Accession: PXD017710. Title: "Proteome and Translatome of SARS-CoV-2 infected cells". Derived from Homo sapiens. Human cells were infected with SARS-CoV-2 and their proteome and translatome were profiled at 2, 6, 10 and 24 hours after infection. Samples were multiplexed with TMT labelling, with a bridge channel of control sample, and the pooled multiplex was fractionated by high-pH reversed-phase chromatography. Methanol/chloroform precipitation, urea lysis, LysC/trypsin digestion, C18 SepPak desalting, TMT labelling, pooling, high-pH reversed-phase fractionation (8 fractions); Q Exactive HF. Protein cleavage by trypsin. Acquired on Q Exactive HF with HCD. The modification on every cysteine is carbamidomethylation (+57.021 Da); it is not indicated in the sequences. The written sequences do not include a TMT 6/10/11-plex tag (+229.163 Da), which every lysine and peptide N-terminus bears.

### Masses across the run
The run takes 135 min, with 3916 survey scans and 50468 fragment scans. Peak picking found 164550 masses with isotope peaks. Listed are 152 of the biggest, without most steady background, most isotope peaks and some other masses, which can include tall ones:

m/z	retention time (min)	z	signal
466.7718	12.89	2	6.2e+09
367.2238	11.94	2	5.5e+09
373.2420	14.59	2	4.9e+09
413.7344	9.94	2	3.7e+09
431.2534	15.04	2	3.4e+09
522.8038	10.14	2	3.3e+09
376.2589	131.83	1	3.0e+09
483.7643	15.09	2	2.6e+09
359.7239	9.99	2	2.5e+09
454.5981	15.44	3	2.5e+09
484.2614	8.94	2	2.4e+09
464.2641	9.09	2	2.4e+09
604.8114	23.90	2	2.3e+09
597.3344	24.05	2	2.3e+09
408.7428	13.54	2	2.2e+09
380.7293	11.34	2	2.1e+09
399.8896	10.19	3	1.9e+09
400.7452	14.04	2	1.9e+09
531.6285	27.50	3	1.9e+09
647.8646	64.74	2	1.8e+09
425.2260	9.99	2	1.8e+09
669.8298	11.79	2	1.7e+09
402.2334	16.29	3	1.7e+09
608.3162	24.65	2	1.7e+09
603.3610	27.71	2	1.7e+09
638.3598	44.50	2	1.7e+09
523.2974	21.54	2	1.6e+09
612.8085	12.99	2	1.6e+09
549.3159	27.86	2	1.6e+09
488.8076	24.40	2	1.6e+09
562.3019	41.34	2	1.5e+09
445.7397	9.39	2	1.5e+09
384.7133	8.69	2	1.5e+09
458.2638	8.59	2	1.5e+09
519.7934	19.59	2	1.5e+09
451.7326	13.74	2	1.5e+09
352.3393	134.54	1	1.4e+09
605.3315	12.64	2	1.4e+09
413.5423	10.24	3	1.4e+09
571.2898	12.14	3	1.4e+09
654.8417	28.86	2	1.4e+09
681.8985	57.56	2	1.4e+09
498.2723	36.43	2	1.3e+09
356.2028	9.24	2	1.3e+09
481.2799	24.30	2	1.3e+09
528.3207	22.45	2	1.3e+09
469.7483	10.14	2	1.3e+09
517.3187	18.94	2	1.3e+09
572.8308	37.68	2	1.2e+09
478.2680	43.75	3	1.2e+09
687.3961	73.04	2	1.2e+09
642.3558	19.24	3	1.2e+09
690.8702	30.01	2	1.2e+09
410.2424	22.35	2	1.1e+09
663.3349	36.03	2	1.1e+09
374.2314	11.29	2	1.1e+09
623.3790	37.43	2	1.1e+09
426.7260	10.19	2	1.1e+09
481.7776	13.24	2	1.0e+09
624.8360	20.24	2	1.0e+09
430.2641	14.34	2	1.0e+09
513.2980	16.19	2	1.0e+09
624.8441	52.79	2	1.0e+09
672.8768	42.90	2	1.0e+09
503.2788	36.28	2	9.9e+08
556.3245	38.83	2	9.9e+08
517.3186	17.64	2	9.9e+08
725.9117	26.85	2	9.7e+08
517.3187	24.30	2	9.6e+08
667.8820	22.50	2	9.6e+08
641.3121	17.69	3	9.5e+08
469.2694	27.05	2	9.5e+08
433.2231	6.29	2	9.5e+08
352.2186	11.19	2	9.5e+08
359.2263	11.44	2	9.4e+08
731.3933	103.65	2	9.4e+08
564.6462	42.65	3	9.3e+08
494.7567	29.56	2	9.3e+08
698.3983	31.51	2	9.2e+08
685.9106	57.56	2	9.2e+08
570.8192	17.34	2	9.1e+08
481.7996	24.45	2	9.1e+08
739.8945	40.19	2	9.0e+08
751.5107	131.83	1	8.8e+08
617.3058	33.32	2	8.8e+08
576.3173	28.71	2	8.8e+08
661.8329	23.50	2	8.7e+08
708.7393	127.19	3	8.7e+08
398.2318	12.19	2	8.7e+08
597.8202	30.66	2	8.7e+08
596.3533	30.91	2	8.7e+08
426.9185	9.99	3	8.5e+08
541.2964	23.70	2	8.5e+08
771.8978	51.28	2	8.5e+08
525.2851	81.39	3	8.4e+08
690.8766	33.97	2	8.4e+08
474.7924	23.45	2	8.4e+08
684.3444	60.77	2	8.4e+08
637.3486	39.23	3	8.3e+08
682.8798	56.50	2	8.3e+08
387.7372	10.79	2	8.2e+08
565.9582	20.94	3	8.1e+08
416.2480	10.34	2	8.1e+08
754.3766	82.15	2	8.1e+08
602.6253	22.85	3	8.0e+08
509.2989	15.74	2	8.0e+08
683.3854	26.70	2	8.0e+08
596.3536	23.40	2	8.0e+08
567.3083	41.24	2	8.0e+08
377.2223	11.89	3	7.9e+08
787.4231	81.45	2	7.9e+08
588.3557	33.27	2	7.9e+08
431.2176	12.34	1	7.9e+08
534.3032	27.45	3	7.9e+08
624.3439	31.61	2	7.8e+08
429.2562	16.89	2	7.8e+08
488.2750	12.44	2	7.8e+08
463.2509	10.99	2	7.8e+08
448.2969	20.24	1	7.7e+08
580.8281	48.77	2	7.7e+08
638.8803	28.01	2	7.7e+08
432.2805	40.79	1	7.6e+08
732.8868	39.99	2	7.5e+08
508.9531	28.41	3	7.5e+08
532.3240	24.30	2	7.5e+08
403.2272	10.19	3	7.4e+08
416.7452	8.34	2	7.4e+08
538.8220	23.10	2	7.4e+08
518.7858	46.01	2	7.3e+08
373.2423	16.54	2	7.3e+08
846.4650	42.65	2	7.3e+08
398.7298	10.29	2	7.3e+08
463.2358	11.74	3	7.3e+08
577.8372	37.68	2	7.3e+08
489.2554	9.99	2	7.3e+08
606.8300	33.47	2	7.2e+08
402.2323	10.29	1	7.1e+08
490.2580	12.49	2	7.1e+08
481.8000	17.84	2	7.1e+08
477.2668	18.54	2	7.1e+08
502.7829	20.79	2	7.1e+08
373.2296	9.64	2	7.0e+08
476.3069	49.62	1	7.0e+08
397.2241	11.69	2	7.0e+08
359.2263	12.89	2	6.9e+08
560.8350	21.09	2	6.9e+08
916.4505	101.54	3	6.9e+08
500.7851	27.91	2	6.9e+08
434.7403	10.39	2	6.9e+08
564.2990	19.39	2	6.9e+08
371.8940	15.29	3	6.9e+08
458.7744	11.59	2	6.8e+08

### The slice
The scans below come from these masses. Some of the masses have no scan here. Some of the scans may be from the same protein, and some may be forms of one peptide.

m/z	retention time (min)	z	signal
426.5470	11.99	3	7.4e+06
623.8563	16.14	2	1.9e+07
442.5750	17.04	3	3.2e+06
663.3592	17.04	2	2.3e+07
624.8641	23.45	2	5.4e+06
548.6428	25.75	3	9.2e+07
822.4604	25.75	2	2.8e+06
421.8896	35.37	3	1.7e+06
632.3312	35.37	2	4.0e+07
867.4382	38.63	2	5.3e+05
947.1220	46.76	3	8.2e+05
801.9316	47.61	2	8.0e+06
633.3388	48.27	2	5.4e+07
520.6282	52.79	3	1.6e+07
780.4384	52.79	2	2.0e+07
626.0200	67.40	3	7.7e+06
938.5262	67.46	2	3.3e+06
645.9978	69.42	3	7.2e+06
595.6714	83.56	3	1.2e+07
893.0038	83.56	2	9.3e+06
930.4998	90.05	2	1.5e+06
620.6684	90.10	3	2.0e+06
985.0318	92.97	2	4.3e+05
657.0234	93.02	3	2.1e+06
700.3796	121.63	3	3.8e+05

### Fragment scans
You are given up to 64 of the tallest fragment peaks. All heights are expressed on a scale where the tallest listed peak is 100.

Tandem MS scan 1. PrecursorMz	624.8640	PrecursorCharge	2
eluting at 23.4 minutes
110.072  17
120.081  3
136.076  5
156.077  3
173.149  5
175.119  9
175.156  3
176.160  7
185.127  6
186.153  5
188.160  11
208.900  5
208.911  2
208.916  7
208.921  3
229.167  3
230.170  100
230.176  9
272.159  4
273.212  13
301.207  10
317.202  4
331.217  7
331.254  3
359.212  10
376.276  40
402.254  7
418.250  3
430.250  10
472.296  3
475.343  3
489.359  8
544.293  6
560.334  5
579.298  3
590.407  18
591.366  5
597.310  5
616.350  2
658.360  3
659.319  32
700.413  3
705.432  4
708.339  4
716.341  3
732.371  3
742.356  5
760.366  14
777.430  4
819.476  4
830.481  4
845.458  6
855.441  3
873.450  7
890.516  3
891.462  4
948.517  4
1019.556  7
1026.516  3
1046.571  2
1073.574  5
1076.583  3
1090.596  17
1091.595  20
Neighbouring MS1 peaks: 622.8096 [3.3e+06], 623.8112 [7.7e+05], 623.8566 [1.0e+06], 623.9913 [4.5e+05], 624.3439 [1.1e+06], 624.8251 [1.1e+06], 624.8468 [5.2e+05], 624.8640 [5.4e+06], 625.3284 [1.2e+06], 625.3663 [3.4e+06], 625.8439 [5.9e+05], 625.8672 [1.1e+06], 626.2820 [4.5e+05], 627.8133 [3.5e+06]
Fragment ions: 376.28: y1+ +K, 489.36: y2+ +I, 590.41: y3+ +T, 705.43: y4+ +D, 819.48: y5+ +N, 948.52: y6+ +E, 301.21: b1+ +A, 430.25: b2+ +E, 544.29: b3+ +N, 659.32: b4+ +D, 760.37: b5+ +T, 873.45: b6+ +I, 742.36: b5-H2O+, 855.44: b6-H2O+, 273.21: a1+, 402.25: a2+, 732.37: a5+, 845.46: a6+, 616.35: precursor-NH3++, 230.17: cleaved tag
Best candidate: AENDTIK (confidence 99%)
Protein: Cytoplasmic polyadenylation element-binding protein 4 (CPEB4, Q17RY0)

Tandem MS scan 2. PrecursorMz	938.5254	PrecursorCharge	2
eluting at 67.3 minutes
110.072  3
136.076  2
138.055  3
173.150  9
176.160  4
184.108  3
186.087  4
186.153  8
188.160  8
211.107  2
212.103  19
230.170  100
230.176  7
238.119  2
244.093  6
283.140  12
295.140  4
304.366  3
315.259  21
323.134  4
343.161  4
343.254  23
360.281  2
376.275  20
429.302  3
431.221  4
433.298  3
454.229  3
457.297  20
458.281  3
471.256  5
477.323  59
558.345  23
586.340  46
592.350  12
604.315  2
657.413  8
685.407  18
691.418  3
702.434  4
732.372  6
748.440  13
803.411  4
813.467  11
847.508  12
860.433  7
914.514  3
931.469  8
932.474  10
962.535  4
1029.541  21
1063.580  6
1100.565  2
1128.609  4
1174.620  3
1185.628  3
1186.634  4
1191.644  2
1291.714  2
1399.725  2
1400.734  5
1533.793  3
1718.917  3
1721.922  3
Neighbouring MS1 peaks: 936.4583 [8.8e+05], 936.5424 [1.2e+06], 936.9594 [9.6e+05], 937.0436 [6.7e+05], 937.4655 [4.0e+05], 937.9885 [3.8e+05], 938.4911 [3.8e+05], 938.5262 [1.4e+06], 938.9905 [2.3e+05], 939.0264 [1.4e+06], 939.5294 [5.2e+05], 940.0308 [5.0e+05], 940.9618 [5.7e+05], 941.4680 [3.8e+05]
Fragment ions: 376.28: y1+ +K, 477.32: y2+ +T, 592.35: y3+ +D, 691.42: y4+ +V, 748.44: y5+ +G, 847.51: y6+ +V, 962.54: y7+ +D, 1063.58: y8+ +T, 1191.64: y9+ +Q, 1533.79: y12+ +NEV, 343.25: b1+ +I, 457.30: b2+ +N, 586.34: b3+ +E, 685.41: b4+ +V, 813.47: b5+ +Q, 914.51: b6+ +T, 1029.54: b7+ +D, 1128.61: b8+ +V, 1185.63: b9+ +G, 1399.73: b11+ +VD, 1174.62: y9-NH3+, 315.26: a1+, 429.30: a2+, 558.35: a3+, 657.41: a4+, 244.09: int(NE), 343.16: int(NEV), 230.17: cleaved tag, 1186.63: b9+ iso1
Best candidate: INEVQTDVGVDTK (confidence 99%)
Protein: Twinfilin-1 (TWF1, Q12792)

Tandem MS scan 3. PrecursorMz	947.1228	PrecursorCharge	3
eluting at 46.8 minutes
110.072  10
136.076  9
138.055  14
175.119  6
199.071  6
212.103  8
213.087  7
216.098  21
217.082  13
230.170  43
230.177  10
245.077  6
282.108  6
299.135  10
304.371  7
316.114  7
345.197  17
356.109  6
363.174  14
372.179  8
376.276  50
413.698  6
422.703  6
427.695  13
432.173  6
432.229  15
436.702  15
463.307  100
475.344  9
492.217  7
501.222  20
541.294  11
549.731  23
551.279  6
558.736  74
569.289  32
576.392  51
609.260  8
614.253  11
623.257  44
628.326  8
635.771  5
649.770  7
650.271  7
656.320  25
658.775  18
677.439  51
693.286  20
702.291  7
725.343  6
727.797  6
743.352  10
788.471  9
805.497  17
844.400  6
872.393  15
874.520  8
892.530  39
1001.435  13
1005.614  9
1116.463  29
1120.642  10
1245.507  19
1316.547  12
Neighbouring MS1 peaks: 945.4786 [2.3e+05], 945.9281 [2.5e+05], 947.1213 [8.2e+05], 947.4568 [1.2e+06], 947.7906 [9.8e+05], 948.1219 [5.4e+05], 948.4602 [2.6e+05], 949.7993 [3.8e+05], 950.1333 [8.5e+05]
Fragment ions: 376.28: y1+ +K, 463.31: y2+ +S, 576.39: y3+ +I, 677.44: y4+ +T, 805.50: y5+ +Q, 892.53: y6+ +S, 1005.61: y7+ +L, 1120.64: y8+ +D, 345.20: b1+ +D, 432.23: b2+ +S, 569.29: b3+ +H, 656.32: b4+ +S, 743.35: b5+ +S, 372.18: b5++, 872.39: b6+ +E, 436.70: b6++, 1001.44: b7+ +E, 501.22: b7++, 1116.46: b8+ +D, 558.74: b8++, 1245.51: b9+ +E, 623.26: b9++, 1316.55: b10+ +A, 658.78: b10++, 702.29: b11++ +S, 788.47: y5-NH3+, 874.52: y6-H2O+, 551.28: b3-H2O+, 725.34: b5-H2O+, 363.17: b5-H2O++, 427.70: b6-H2O++, 492.22: b7-H2O++, 549.73: b8-H2O++, 614.25: b9-H2O++, 649.77: b10-H2O++, 693.29: b11-H2O++, 541.29: a3+, 628.33: a4+, 844.40: a6+, 199.07: int(SE-H2O), 216.10: int(SQ), 217.08: int(SE), 245.08: int(ED), 316.11: int(DEA), 432.17: int(SQTD), 110.07: immonium H, 230.17: cleaved tag, 650.27: b10-H2O++ iso1
Best candidate: DSHSSEEDEASSQTDLSQTISK (confidence 99%)
Protein: Torsin-1A-interacting protein 1 (TOR1AIP1, Q5JTV8)

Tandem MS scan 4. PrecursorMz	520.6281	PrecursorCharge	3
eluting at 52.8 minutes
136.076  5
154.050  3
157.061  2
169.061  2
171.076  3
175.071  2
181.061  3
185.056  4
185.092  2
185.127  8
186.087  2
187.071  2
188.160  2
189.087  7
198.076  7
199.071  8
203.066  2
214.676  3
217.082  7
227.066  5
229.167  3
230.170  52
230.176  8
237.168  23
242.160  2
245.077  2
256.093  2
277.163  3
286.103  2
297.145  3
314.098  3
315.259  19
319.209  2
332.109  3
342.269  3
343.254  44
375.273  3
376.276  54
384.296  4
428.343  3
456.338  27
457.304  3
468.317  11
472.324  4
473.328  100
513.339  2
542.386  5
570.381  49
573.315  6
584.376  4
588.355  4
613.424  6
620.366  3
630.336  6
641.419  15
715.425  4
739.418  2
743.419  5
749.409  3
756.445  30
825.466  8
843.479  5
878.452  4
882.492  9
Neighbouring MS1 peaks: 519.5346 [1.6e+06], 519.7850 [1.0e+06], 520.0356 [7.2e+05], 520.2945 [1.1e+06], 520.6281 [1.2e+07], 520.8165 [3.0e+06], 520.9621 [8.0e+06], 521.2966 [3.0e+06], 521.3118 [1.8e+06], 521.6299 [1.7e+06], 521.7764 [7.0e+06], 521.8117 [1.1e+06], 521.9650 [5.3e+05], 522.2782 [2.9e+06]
Fragment ions: 376.28: y1+ +K, 473.33: y2+ +P, 237.17: y2++, 588.36: y3+ +D, 343.25: b1+ +I, 456.34: b2+ +I, 570.38: b3+ +N, 641.42: b4+ +A, 756.45: b5+ +D, 843.48: b6+ +S, 739.42: b5-NH3+, 825.47: b6-H2O+, 315.26: a1+, 428.34: a2+, 542.39: a3+, 613.42: a4+, 175.07: int(DS-CO), 185.06: int(DS-H2O), 186.09: int(NA), 187.07: int(AD), 189.09: int(SE-CO), 199.07: int(SE-H2O), 203.07: int(DS), 217.08: int(SE), 227.07: int(ED-H2O), 245.08: int(ED), 314.10: int(DSE-H2O), 332.11: int(DSE), 230.17: cleaved tag
Best candidate: IINADSEDPK (confidence 99%)
Protein: 26S proteasome regulatory subunit 7 (PSMC2, P35998)

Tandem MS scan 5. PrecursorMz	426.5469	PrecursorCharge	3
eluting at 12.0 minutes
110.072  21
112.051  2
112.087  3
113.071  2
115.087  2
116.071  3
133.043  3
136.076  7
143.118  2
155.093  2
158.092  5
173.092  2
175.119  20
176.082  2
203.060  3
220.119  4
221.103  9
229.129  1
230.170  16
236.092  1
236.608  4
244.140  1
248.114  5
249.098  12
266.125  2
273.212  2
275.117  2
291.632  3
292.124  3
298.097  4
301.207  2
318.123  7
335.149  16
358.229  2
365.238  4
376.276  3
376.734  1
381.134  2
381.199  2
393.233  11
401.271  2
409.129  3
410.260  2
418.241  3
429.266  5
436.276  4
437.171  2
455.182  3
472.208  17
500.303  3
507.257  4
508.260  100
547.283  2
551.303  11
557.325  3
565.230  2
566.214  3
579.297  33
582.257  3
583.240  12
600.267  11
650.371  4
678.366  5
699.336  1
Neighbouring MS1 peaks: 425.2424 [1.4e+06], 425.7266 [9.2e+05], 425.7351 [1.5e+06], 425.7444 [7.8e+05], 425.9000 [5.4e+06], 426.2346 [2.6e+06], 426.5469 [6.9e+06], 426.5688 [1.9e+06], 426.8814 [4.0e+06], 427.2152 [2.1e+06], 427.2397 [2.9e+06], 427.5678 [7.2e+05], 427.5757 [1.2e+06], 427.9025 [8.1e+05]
Fragment ions: 175.12: y1+ +R, 335.15: y2+ +C, 472.21: y3+ +H, 236.61: y3++, 600.27: y4+ +Q, 699.34: y5+ +V, 393.23: b1+ +Y, 508.26: b2+ +D, 579.30: b3+ +A, 678.37: b4+ +V, 158.09: y1-NH3+, 318.12: y2-NH3+, 455.18: y3-NH3+, 582.26: y4-H2O+, 583.24: y4-NH3+, 292.12: y4-NH3++, 365.24: a1+, 551.30: a3+, 650.37: a4+, 266.13: int(QH), 298.10: int(HC), 110.07: immonium H, 112.09: immonium R-NH3, 133.04: immonium C(cam), 136.08: immonium Y, 230.17: cleaved tag
Best candidate: YDAVQHCR (confidence 99%)
Protein: Choline-phosphate cytidylyltransferase A (PCYT1A, P49585)

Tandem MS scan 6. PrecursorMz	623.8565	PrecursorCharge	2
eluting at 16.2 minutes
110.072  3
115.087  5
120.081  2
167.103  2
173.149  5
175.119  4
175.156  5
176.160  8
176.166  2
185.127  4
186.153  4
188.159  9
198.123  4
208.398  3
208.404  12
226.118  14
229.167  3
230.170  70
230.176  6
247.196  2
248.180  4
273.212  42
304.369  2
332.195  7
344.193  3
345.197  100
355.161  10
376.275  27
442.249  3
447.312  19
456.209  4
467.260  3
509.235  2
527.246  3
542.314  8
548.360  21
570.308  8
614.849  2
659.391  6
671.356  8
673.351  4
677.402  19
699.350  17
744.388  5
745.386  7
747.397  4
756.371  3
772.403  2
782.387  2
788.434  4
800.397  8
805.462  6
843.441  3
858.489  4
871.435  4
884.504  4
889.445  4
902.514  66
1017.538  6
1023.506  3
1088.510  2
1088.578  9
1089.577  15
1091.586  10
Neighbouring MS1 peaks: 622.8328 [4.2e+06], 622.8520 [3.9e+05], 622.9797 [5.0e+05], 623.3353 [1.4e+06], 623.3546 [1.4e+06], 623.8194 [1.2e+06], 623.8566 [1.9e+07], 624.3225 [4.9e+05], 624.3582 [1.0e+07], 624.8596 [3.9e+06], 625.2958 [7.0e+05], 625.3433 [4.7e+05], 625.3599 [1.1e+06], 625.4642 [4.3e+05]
Fragment ions: 376.28: y1+ +K, 447.31: y2+ +A, 548.36: y3+ +T, 677.40: y4+ +E, 805.46: y5+ +Q, 902.51: y6+ +P, 345.20: b1+ +D, 442.25: b2+ +P, 570.31: b3+ +Q, 699.35: b4+ +E, 800.40: b5+ +T, 871.44: b6+ +A, 659.39: y4-H2O+, 788.43: y5-NH3+, 884.50: y6-H2O+, 782.39: b5-H2O+, 542.31: a3+, 671.36: a4+, 772.40: a5+, 843.44: a6+, 614.85: precursor-H2O++, 198.12: int(PQ-CO), 226.12: int(PQ), 355.16: int(PQE), 456.21: int(PQET), 527.25: int(PQETA), 230.17: cleaved tag
Best candidate: DPQETAK (confidence 99%)
Protein: Major vault protein (MVP, Q14764)

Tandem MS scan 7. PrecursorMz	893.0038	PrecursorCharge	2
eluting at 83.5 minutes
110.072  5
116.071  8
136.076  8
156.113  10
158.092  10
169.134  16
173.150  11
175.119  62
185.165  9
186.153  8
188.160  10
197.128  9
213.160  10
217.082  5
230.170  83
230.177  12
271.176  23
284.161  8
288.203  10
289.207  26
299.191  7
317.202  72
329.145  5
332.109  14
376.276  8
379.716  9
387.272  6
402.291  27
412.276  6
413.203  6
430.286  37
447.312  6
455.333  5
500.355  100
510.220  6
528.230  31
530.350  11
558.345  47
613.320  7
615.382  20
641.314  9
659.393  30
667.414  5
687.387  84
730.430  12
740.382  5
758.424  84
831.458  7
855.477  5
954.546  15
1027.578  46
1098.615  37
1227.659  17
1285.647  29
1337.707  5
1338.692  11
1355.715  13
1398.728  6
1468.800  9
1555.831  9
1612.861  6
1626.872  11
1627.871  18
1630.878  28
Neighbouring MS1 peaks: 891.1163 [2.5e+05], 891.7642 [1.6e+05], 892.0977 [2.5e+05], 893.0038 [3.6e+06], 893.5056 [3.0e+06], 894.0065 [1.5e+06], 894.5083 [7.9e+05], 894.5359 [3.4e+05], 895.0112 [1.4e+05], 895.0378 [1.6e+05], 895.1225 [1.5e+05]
Fragment ions: 175.12: y1+ +R, 288.20: y2+ +I, 387.27: y3+ +V, 500.36: y4+ +L, 615.38: y5+ +D, 831.46: y7+ +SE, 1027.58: y9+ +PV, 1098.62: y10+ +A, 1227.66: y11+ +E, 1355.72: y12+ +Q, 1468.80: y13+ +I, 317.20: b1+ +S, 430.29: b2+ +I, 558.35: b3+ +Q, 687.39: b4+ +E, 758.42: b5+ +A, 855.48: b6+ +P, 954.55: b7+ +V, 1285.65: b10+ +SED, 1398.73: b11+ +L, 158.09: y1-NH3+, 271.18: y2-NH3+, 1337.71: y12-H2O+, 1338.69: y12-NH3+, 412.28: b2-H2O+, 289.21: a1+, 402.29: a2+, 530.35: a3+, 659.39: a4+, 730.43: a5+, 169.13: int(PV-CO), 185.17: int(LV-CO), 197.13: int(PV), 213.16: int(LV), 217.08: int(SE), 284.16: int(PVS), 329.15: int(QEA), 332.11: int(SED), 413.20: int(PVSE), 528.23: int(PVSED), 641.31: int(PVSEDL), 230.17: cleaved tag
Best candidate: SIQEAPVSEDLVIR (confidence 99%)
Protein: Torsin-1A-interacting protein 1 (TOR1AIP1, Q5JTV8)

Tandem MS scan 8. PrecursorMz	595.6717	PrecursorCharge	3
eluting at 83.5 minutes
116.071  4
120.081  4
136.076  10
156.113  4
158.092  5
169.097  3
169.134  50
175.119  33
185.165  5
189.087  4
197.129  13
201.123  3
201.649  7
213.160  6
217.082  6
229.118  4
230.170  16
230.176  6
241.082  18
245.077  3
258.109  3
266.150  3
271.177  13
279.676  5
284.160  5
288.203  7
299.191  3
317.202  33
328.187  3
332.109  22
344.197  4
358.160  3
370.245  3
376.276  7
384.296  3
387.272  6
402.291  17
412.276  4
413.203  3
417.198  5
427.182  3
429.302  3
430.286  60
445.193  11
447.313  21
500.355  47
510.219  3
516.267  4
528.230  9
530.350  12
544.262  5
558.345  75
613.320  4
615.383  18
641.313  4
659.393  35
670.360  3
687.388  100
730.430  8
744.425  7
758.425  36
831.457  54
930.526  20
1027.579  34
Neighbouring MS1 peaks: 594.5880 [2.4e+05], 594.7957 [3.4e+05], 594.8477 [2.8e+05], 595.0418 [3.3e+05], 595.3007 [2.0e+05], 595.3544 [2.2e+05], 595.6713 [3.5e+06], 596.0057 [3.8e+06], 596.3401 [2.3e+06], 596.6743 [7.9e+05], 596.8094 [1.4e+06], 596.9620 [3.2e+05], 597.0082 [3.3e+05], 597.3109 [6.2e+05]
Same neutral mass as scan 7, at another charge and at about the same time. Recurring here: scan 7's b5+, y1+, y2+, y3+, y4+, y5+, y7+ and y9+.
Fragment ions: 175.12: y1+ +R, 288.20: y2+ +I, 387.27: y3+ +V, 500.36: y4+ +L, 615.38: y5+ +D, 744.43: y6+ +E, 831.46: y7+ +S, 930.53: y8+ +V, 1027.58: y9+ +P, 317.20: b1+ +S, 430.29: b2+ +I, 558.35: b3+ +Q, 687.39: b4+ +E, 758.43: b5+ +A, 158.09: y1-NH3+, 271.18: y2-NH3+, 370.25: y3-NH3+, 299.19: y5-H2O++, 412.28: b2-H2O+, 670.36: b4-NH3+, 402.29: a2+, 530.35: a3+, 659.39: a4+, 730.43: a5+, 169.10: int(AP), 169.13: int(PV-CO), 185.17: int(LV-CO), 189.09: int(SE-CO), 197.13: int(PV), 201.12: int(DL-CO), 213.16: int(LV), 217.08: int(SE), 229.12: int(DL), 245.08: int(ED), 258.11: int(QE), 266.15: int(PVS-H2O), 284.16: int(PVS), 328.19: int(DLV), 332.11: int(SED), 358.16: int(EDL), 413.20: int(PVSE), 445.19: int(SEDL), 528.23: int(PVSED), 641.31: int(PVSEDL), 230.17: cleaved tag
Best candidate: SIQEAPVSEDLVIR (confidence 99%)
Protein: Torsin-1A-interacting protein 1 (TOR1AIP1, Q5JTV8)

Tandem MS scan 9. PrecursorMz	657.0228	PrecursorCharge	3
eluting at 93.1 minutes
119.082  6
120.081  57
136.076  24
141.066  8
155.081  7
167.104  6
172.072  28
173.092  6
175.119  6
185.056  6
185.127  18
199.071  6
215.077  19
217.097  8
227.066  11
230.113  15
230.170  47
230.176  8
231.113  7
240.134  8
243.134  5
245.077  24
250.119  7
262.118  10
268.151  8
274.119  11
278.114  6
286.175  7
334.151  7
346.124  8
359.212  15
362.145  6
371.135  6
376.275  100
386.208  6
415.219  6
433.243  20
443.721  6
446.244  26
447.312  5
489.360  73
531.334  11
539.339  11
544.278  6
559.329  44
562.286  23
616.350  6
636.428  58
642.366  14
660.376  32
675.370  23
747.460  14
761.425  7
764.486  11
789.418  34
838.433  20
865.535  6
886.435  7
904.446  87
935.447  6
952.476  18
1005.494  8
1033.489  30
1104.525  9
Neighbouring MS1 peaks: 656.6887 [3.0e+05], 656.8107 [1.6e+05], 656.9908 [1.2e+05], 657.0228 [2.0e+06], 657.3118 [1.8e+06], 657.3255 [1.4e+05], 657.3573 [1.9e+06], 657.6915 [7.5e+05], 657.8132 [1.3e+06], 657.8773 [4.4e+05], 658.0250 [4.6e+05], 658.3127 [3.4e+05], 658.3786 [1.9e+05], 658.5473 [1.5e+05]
Fragment ions: 376.28: y1+ +K, 489.36: y2+ +L, 636.43: y3+ +F, 764.49: y4+ +Q, 865.54: y5+ +T, 359.21: b1+ +E, 446.24: b2+ +S, 559.33: b3+ +L, 660.38: b4+ +T, 789.42: b5+ +E, 904.45: b6+ +D, 1033.49: b7+ +E, 1104.53: b8+ +A, 747.46: y4-NH3+, 642.37: b4-H2O+, 886.44: b6-H2O+, 531.33: a3+, 761.43: a5+, 1005.49: a7+, 155.08: int(AT-H2O), 173.09: int(AT), 227.07: int(ED-H2O), 230.11: int(TQ), 245.08: int(ED), 346.12: int(TED), 120.08: immonium F, 230.17: cleaved tag
Best candidate: ESLTEDEATQFLK (confidence 99%)
Protein: Death-associated protein kinase 3 (DAPK3, O43293)

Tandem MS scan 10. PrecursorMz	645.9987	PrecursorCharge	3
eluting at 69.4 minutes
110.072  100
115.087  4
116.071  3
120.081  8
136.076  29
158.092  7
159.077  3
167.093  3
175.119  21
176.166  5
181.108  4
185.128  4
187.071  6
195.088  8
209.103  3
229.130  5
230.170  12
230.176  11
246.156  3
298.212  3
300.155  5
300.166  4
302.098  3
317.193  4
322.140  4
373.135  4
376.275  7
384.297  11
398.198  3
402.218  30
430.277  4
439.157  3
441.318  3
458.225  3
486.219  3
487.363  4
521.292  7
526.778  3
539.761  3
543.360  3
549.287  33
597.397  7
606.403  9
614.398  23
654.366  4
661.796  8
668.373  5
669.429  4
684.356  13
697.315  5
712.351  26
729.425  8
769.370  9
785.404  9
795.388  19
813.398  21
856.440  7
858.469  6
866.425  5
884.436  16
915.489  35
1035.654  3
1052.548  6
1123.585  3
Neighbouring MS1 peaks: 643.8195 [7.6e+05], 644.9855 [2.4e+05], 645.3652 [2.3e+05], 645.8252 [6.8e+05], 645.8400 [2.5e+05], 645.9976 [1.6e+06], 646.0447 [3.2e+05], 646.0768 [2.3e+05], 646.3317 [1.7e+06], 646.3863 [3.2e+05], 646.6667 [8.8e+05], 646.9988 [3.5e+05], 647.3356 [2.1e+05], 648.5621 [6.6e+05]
Fragment ions: 175.12: y1+ +R, 246.16: y2+ +A, 317.19: y3+ +A, 430.28: y4+ +L, 543.36: y5+ +L, 614.40: y6+ +A, 729.43: y7+ +D, 858.47: y8+ +E, 915.49: y9+ +G, 1052.55: y10+ +H, 526.78: y10++, 1123.59: y11+ +A, 402.22: b2+ +GD, 549.29: b3+ +F, 712.35: b4+ +Y, 813.40: b5+ +T, 884.44: b6+ +A, 539.76: b8++ +HG, 661.80: b10++ +ED, 697.32: b11++ +A, 158.09: y1-NH3+, 229.13: y2-NH3+, 300.17: y3-NH3+, 795.39: b5-H2O+, 866.43: b6-H2O+, 521.29: a3+, 684.36: a4+, 785.40: a5+, 856.44: a6+, 159.08: int(GE-CO), 167.09: int(HG-CO), 181.11: int(AH-CO), 185.13: int(AL), 187.07: int(GE), 195.09: int(HG), 209.10: int(AH), 298.21: int(ALL), 300.16: int(DAL), 302.10: int(GED), 373.14: int(GEDA), 439.16: int(HGED), 110.07: immonium H, 120.08: immonium F, 136.08: immonium Y, 230.17: cleaved tag
Best candidate: GDFYTAHGEDALLAAR (confidence 99%)
Protein: DNA mismatch repair protein Msh2 (MSH2, P43246)

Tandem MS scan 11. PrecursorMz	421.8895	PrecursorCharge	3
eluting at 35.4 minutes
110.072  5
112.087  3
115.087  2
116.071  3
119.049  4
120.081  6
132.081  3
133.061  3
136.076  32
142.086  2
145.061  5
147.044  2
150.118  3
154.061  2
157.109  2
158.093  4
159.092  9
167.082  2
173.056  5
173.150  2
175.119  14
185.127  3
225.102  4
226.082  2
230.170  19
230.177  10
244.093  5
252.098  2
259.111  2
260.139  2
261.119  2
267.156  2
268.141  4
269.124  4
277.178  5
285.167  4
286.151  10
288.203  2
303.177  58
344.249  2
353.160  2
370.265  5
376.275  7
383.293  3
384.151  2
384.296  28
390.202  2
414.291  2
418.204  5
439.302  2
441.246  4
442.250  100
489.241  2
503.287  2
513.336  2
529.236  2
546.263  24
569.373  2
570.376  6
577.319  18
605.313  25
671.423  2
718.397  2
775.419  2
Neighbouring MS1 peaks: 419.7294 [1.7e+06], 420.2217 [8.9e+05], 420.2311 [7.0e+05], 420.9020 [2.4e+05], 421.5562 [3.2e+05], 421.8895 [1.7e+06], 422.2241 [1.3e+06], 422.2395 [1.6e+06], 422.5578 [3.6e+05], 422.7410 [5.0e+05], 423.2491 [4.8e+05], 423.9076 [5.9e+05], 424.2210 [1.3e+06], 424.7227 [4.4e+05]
Fragment ions: 175.12: y1+ +R, 303.18: y2+ +Q, 418.20: y3+ +D, 489.24: y4+ +A, 546.26: y5+ +G, 442.25: b2+ +PD, 605.31: b3+ +Y, 718.40: b4+ +L, 775.42: b5+ +G, 157.11: y1-H2O+, 158.09: y1-NH3+, 285.17: y2-H2O+, 286.15: y2-NH3+, 529.24: y5-NH3+, 577.32: a3+, 244.09: int(DQ), 112.09: immonium R-NH3, 136.08: immonium Y, 230.17: cleaved tag
Best candidate: PDYLGADQR (confidence 99%)
Protein: 26S proteasome regulatory subunit 7 (PSMC2, P35998)

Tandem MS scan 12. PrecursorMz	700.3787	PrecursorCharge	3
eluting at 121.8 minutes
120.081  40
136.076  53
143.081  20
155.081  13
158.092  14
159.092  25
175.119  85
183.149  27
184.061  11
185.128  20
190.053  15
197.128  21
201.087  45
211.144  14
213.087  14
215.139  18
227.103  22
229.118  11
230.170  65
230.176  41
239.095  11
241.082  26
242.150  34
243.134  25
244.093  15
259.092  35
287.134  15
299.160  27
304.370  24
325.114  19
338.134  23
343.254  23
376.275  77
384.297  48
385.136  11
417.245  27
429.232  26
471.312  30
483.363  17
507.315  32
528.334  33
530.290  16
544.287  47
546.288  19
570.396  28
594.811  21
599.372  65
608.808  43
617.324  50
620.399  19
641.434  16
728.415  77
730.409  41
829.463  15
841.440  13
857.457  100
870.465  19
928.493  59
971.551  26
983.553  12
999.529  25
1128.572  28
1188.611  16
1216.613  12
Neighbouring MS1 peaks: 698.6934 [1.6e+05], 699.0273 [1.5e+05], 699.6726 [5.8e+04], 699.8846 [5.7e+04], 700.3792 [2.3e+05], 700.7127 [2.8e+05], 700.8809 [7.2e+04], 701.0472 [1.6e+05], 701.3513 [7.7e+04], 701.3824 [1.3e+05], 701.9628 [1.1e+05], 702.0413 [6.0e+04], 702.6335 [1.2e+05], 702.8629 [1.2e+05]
Fragment ions: 175.12: y1+ +R, 417.25: y3+ +LE, 546.29: y4+ +E, 617.32: y5+ +A, 730.41: y6+ +L, 971.55: y8+ +LQ, 343.25: b1+ +L, 471.31: b2+ +Q, 528.33: b3+ +G, 599.37: b4+ +A, 728.42: b5+ +E, 857.46: b6+ +E, 928.49: b7+ +A, 999.53: b8+ +A, 1128.57: b9+ +E, 158.09: y1-NH3+, 287.13: y2-NH3+, 841.44: y7-NH3+, 829.46: a6+, 230.17: cleaved tag
Best candidate: LQGAEEAAELQLAELER (confidence 99%)
Protein: Pericentrin (PCNT, O95613)

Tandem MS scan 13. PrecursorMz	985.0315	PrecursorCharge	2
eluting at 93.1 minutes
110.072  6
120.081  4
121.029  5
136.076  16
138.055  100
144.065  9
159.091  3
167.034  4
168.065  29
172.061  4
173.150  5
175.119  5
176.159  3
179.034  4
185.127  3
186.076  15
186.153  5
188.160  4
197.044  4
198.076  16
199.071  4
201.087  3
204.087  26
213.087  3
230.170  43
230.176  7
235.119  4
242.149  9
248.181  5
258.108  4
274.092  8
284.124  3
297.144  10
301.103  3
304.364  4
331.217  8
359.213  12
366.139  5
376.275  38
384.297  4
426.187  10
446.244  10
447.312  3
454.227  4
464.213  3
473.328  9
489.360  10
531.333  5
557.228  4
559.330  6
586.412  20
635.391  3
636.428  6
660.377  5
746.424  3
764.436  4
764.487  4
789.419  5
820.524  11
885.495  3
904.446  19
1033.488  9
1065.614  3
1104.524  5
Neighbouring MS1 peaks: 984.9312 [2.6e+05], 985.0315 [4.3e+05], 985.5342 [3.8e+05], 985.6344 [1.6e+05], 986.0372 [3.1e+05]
The same neutral mass as scan 9, at another charge and at about the same time. Shared peaks include that scan's b5+, b6+, b7+, b8+, y1+, y2+, y3+ and y4+.
Fragment ions: 376.28: y1+ +K, 489.36: y2+ +L, 636.43: y3+ +F, 764.49: y4+ +Q, 1065.61: y7+ +EAT, 359.21: b1+ +E, 446.24: b2+ +S, 559.33: b3+ +L, 660.38: b4+ +T, 789.42: b5+ +E, 904.45: b6+ +D, 1033.49: b7+ +E, 1104.52: b8+ +A, 331.22: a1+, 531.33: a3+, 120.08: immonium F, 230.17: cleaved tag
Best candidate: ESLTEDEATQFLK (confidence 99%)
Protein: Death-associated protein kinase 3 (DAPK3, O43293)

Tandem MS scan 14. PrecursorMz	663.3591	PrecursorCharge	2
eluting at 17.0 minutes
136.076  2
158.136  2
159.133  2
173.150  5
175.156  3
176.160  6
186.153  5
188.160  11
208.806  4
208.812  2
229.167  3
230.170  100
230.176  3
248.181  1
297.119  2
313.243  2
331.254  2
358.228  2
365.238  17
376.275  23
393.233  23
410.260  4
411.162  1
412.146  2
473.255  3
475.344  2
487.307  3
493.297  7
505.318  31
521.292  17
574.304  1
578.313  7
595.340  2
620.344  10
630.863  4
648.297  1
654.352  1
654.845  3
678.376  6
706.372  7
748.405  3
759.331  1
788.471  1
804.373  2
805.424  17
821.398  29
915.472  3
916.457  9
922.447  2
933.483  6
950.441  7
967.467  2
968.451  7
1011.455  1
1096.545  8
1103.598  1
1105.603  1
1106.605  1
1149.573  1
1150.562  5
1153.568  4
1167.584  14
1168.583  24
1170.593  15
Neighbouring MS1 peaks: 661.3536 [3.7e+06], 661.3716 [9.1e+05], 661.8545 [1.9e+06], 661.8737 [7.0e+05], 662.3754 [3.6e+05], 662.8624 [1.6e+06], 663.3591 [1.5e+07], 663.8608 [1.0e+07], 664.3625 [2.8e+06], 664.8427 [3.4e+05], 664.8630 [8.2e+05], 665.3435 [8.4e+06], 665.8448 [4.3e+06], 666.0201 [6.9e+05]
Fragment ions: 376.28: y1+ +K, 505.32: y2+ +E, 620.34: y3+ +D, 748.41: y4+ +Q, 805.42: y5+ +G, 933.48: y6+ +Q, 393.23: b1+ +Y, 521.29: b2+ +Q, 578.31: b3+ +G, 706.37: b4+ +Q, 821.40: b5+ +D, 950.44: b6+ +E, 487.31: y2-H2O+, 915.47: y6-H2O+, 916.46: y6-NH3+, 804.37: b5-NH3+, 365.24: a1+, 493.30: a2+, 678.38: a4+, 922.45: a6+, 654.35: precursor-H2O++, 654.85: precursor-NH3++, 136.08: immonium Y, 230.17: cleaved tag
Best candidate: YQGQDEK (confidence 99%)
Protein: Torsin-1A-interacting protein 1 (TOR1AIP1, Q5JTV8)

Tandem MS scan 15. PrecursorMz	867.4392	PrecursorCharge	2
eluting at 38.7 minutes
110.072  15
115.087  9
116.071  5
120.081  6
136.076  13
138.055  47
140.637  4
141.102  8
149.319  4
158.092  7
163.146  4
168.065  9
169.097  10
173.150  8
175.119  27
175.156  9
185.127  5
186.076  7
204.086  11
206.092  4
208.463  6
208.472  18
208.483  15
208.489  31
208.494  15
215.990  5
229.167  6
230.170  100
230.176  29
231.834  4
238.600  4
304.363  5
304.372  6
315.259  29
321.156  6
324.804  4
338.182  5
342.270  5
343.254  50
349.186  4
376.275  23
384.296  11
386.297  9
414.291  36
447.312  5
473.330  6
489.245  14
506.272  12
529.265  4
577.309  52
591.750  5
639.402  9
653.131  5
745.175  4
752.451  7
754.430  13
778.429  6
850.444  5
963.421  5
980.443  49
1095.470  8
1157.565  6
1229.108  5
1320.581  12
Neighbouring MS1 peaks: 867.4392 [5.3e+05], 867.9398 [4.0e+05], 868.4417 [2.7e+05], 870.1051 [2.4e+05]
Fragment ions: 175.12: y1+ +R, 338.18: y2+ +Y, 506.27: y4+ +PA, 577.31: y5+ +A, 980.44: y10+, 1095.47: y11+ +N[+0.9840], 1320.58: y13+ +PQ, 343.25: b1+ +L, 414.29: b2+ +A, 639.40: b4+ +PQ, 754.43: b5+ +N[+0.9840], 1157.57: b10+, 158.09: y1-NH3+, 321.16: y2-NH3+, 489.25: y4-NH3+, 963.42: y10-NH3+, 315.26: a1+, 386.30: a2+, 141.10: int(AP-CO), 169.10: int(AP), 136.08: immonium Y, 230.17: cleaved tag
Best candidate: LAPQN[+0.9840]GGSSDAPAYR (confidence 99%)
Protein: Torsin-1A-interacting protein 1 (TOR1AIP1, Q5JTV8)

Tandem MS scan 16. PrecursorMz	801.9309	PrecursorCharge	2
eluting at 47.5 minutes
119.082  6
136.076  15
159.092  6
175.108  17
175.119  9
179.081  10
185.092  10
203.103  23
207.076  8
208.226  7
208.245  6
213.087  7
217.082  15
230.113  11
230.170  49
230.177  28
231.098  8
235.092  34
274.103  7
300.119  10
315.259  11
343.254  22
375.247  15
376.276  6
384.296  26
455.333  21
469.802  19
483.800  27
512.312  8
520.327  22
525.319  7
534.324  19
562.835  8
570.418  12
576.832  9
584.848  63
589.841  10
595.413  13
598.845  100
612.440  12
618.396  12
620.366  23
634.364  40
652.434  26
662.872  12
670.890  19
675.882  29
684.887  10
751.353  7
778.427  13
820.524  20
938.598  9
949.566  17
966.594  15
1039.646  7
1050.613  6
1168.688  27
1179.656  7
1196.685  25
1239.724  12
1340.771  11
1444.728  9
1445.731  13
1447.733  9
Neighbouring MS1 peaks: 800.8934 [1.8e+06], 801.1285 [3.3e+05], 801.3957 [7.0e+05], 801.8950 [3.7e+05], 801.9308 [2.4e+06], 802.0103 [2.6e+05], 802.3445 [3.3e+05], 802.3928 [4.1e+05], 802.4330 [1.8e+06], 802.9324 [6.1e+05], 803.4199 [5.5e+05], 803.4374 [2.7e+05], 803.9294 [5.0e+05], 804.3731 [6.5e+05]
Fragment ions: 235.09: y2+ +TD, 343.25: b1+ +L, 612.44: b3+ +IR, 966.59: b7+, 483.80: b7++, 534.32: b8++ +T, 1196.69: b9+ +E, 598.85: b9++, 634.36: b10++ +A, 684.89: b11++ +T, 217.08: y2-H2O+, 595.41: b3-NH3+, 652.43: b4-NH3+, 820.52: b6-NH3+, 949.57: b7-NH3+, 1050.61: b8-NH3+, 525.32: b8-H2O++, 1179.66: b9-NH3+, 589.84: b9-H2O++, 675.88: b11-H2O++, 315.26: a1+, 938.60: a7+, 1168.69: a9+, 175.11: int(TT-CO), 185.09: int(TT-H2O), 203.10: int(TT), 213.09: int(ET-H2O), 231.10: int(ET), 230.17: cleaved tag
Best candidate: LIRGPAETEATTD (confidence 99%)
Protein: Twinfilin-1 (TWF1, Q12792)

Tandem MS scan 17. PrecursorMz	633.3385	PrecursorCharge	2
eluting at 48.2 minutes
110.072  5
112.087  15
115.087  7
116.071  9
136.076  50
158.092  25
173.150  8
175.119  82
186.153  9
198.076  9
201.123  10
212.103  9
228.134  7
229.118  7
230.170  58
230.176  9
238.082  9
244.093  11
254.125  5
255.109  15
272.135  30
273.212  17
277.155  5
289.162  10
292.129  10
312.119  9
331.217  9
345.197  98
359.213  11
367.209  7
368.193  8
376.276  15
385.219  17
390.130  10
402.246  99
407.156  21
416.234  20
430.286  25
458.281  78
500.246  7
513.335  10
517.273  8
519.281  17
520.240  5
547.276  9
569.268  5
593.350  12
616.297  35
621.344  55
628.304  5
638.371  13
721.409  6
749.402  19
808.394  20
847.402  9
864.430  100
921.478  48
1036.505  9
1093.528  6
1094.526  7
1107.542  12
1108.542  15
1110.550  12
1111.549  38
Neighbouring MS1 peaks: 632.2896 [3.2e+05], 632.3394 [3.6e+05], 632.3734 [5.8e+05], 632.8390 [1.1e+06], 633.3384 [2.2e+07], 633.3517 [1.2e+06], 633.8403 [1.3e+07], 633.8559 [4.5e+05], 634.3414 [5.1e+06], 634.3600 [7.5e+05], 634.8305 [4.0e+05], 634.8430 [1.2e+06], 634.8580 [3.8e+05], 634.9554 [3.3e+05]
Fragment ions: 175.12: y1+ +R, 289.16: y2+ +N, 402.25: y3+ +L, 517.27: y4+ +D, 808.39: y6+ +YQ, 921.48: y7+ +I, 345.20: b1+ +D, 458.28: b2+ +I, 621.34: b3+ +Y, 749.40: b4+ +Q, 864.43: b5+ +D, 158.09: y1-NH3+, 272.14: y2-NH3+, 385.22: y3-NH3+, 500.25: y4-NH3+, 628.30: y5-NH3+, 847.40: b5-NH3+, 430.29: a2+, 593.35: a3+, 721.41: a4+, 201.12: int(DL-CO), 228.13: int(LN), 229.12: int(DL), 244.09: int(QD), 277.16: int(IY), 292.13: int(YQ), 407.16: int(YQD), 520.24: int(IYQD), 112.09: immonium R-NH3, 136.08: immonium Y, 230.17: cleaved tag
Best candidate: DIYQDLNR (confidence 99%)
Protein: DNA mismatch repair protein Msh2 (MSH2, P43246)

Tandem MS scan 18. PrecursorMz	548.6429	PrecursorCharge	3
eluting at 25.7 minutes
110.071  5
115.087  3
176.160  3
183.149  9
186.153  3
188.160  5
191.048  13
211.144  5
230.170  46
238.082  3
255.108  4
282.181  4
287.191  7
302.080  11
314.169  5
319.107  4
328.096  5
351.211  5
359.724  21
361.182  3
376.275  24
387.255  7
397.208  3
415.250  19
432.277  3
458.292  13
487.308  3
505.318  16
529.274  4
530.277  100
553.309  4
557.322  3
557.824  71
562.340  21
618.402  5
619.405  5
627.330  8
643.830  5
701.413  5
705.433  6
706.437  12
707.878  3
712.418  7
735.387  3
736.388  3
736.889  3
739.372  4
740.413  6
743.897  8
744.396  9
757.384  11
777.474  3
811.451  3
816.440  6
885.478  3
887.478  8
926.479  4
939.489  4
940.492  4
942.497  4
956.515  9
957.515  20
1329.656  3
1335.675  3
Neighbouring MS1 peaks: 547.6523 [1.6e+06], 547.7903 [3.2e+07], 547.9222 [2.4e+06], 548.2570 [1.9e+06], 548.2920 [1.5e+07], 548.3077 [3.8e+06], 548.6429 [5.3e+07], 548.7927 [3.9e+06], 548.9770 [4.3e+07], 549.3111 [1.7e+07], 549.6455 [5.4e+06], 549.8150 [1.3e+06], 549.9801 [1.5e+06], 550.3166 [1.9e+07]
Fragment ions: 376.28: y1+ +K, 505.32: y2+ +E, 562.34: y3+ +G, 359.72: y4++ +R, 557.82: y8++, 287.19: b1+ +G, 415.25: b2+ +Q, 530.28: b3+ +D, 627.33: b4+ +P, 740.41: b5+ +L, 811.45: b6+ +A, 926.48: b7+ +D, 487.31: y2-H2O+, 701.41: y4-NH3+, 351.21: y4-NH3++, 816.44: y5-NH3+, 887.48: y6-NH3+, 387.26: a2+, 712.42: a5+, 183.15: int(PL-CO), 211.14: int(PL), 282.18: int(PLA), 397.21: int(DPLA), 553.31: int(PLADR), 230.17: cleaved tag
Best candidate: GQDPLADRGEK (confidence 99%)
Protein: Major vault protein (MVP, Q14764)

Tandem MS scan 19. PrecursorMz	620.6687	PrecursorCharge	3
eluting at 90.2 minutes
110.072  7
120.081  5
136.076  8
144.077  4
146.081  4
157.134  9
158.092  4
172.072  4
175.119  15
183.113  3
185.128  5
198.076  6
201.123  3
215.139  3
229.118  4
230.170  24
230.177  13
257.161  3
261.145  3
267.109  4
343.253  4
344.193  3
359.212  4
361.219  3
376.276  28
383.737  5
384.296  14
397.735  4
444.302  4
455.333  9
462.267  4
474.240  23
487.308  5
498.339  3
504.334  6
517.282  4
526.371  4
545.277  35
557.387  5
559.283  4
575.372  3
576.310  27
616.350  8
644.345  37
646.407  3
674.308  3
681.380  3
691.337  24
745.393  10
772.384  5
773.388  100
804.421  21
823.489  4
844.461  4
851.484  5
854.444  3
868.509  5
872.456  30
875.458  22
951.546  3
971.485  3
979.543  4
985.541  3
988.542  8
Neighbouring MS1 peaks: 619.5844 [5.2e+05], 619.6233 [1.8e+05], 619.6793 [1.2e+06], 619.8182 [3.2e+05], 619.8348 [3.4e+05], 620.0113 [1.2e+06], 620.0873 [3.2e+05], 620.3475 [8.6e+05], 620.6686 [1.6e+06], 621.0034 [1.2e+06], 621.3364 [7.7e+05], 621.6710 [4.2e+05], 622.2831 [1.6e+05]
Fragment ions: 175.12: y1+ +R, 361.22: y3+ +SV, 462.27: y4+ +T, 576.31: y5+ +N, 691.34: y6+ +D, 804.42: y7+ +I, 875.46: y8+ +A, 988.54: y9+ +L, 359.21: b1+ +E, 474.24: b2+ +D, 545.28: b3+ +A, 644.35: b4+ +V, 773.39: b5+ +E, 872.46: b6+ +V, 985.54: b7+ +L, 158.09: y1-NH3+, 257.16: y2-NH3+, 344.19: y3-NH3+, 559.28: y5-NH3+, 674.31: y6-NH3+, 854.44: b6-H2O+, 517.28: a3+, 616.35: a4+, 745.39: a5+, 844.46: a6+, 157.13: int(LA-CO), 185.13: int(LA), 201.12: int(VE-CO), 229.12: int(VE), 230.17: cleaved tag
Best candidate: EDAVEVLAIDNTSVR (confidence 99%)
Protein: Methylmalonyl-CoA mutase, mitochondrial (MMUT, P22033)

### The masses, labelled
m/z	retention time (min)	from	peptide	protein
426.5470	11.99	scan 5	YDAVQHCR	PCYT1A
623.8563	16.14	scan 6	DPQETAK	MVP
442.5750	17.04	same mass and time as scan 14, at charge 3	YQGQDEK	TOR1AIP1
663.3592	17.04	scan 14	YQGQDEK	TOR1AIP1
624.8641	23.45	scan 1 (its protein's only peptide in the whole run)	AENDTIK	CPEB4 (rests on one peptide)
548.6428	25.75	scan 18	GQDPLADRGEK	MVP
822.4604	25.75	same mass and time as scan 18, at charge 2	GQDPLADRGEK	MVP
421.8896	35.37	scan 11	PDYLGADQR	PSMC2
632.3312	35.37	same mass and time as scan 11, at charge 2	PDYLGADQR	PSMC2
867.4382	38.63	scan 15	LAPQN[+0.9840]GGSSDAPAYR	TOR1AIP1
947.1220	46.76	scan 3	DSHSSEEDEASSQTDLSQTISK	TOR1AIP1
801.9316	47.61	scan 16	LIRGPAETEATTD	TWF1
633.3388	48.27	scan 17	DIYQDLNR	MSH2
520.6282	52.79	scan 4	IINADSEDPK	PSMC2
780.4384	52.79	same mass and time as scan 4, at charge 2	IINADSEDPK	PSMC2
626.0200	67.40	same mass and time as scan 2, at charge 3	INEVQTDVGVDTK	TWF1
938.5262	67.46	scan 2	INEVQTDVGVDTK	TWF1
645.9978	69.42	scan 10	GDFYTAHGEDALLAAR	MSH2
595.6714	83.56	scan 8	SIQEAPVSEDLVIR	TOR1AIP1
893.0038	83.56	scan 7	SIQEAPVSEDLVIR	TOR1AIP1
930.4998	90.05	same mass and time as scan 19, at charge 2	EDAVEVLAIDNTSVR	MMUT
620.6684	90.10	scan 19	EDAVEVLAIDNTSVR	MMUT
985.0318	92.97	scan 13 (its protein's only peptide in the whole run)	ESLTEDEATQFLK	DAPK3 (rests on one peptide)
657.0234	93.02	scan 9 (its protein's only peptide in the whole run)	ESLTEDEATQFLK	DAPK3 (rests on one peptide)
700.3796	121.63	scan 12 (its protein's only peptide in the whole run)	LQGAEEAAELQLAELER	PCNT (rests on one peptide)

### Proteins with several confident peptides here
- Scans 2 and 16: 2 peptides of Twinfilin-1 (TWF1, Q12792). These scans cover residues 159-171 and 338-350 of its 350 residues.
- Scans 3, 7, 8, 14 and 15: 4 peptides of Torsin-1A-interacting protein 1 (TOR1AIP1, Q5JTV8). These scans cover residues 32-46, 153-174, 179-192 and 379-385 of its 583 residues.
- Scans 4 and 11: 2 peptides of 26S proteasome regulatory subunit 7 (PSMC2, P35998). These scans cover residues 2-10 and 101-110 of its 433 residues.
- Scans 6 and 18: 2 peptides of Major vault protein (MVP, Q14764). These scans cover residues 430-440 and 554-560 of its 893 residues.
- Scans 10 and 17: 2 peptides of DNA mismatch repair protein Msh2 (MSH2, P43246). These scans cover residues 40-55 and 236-243 of its 934 residues.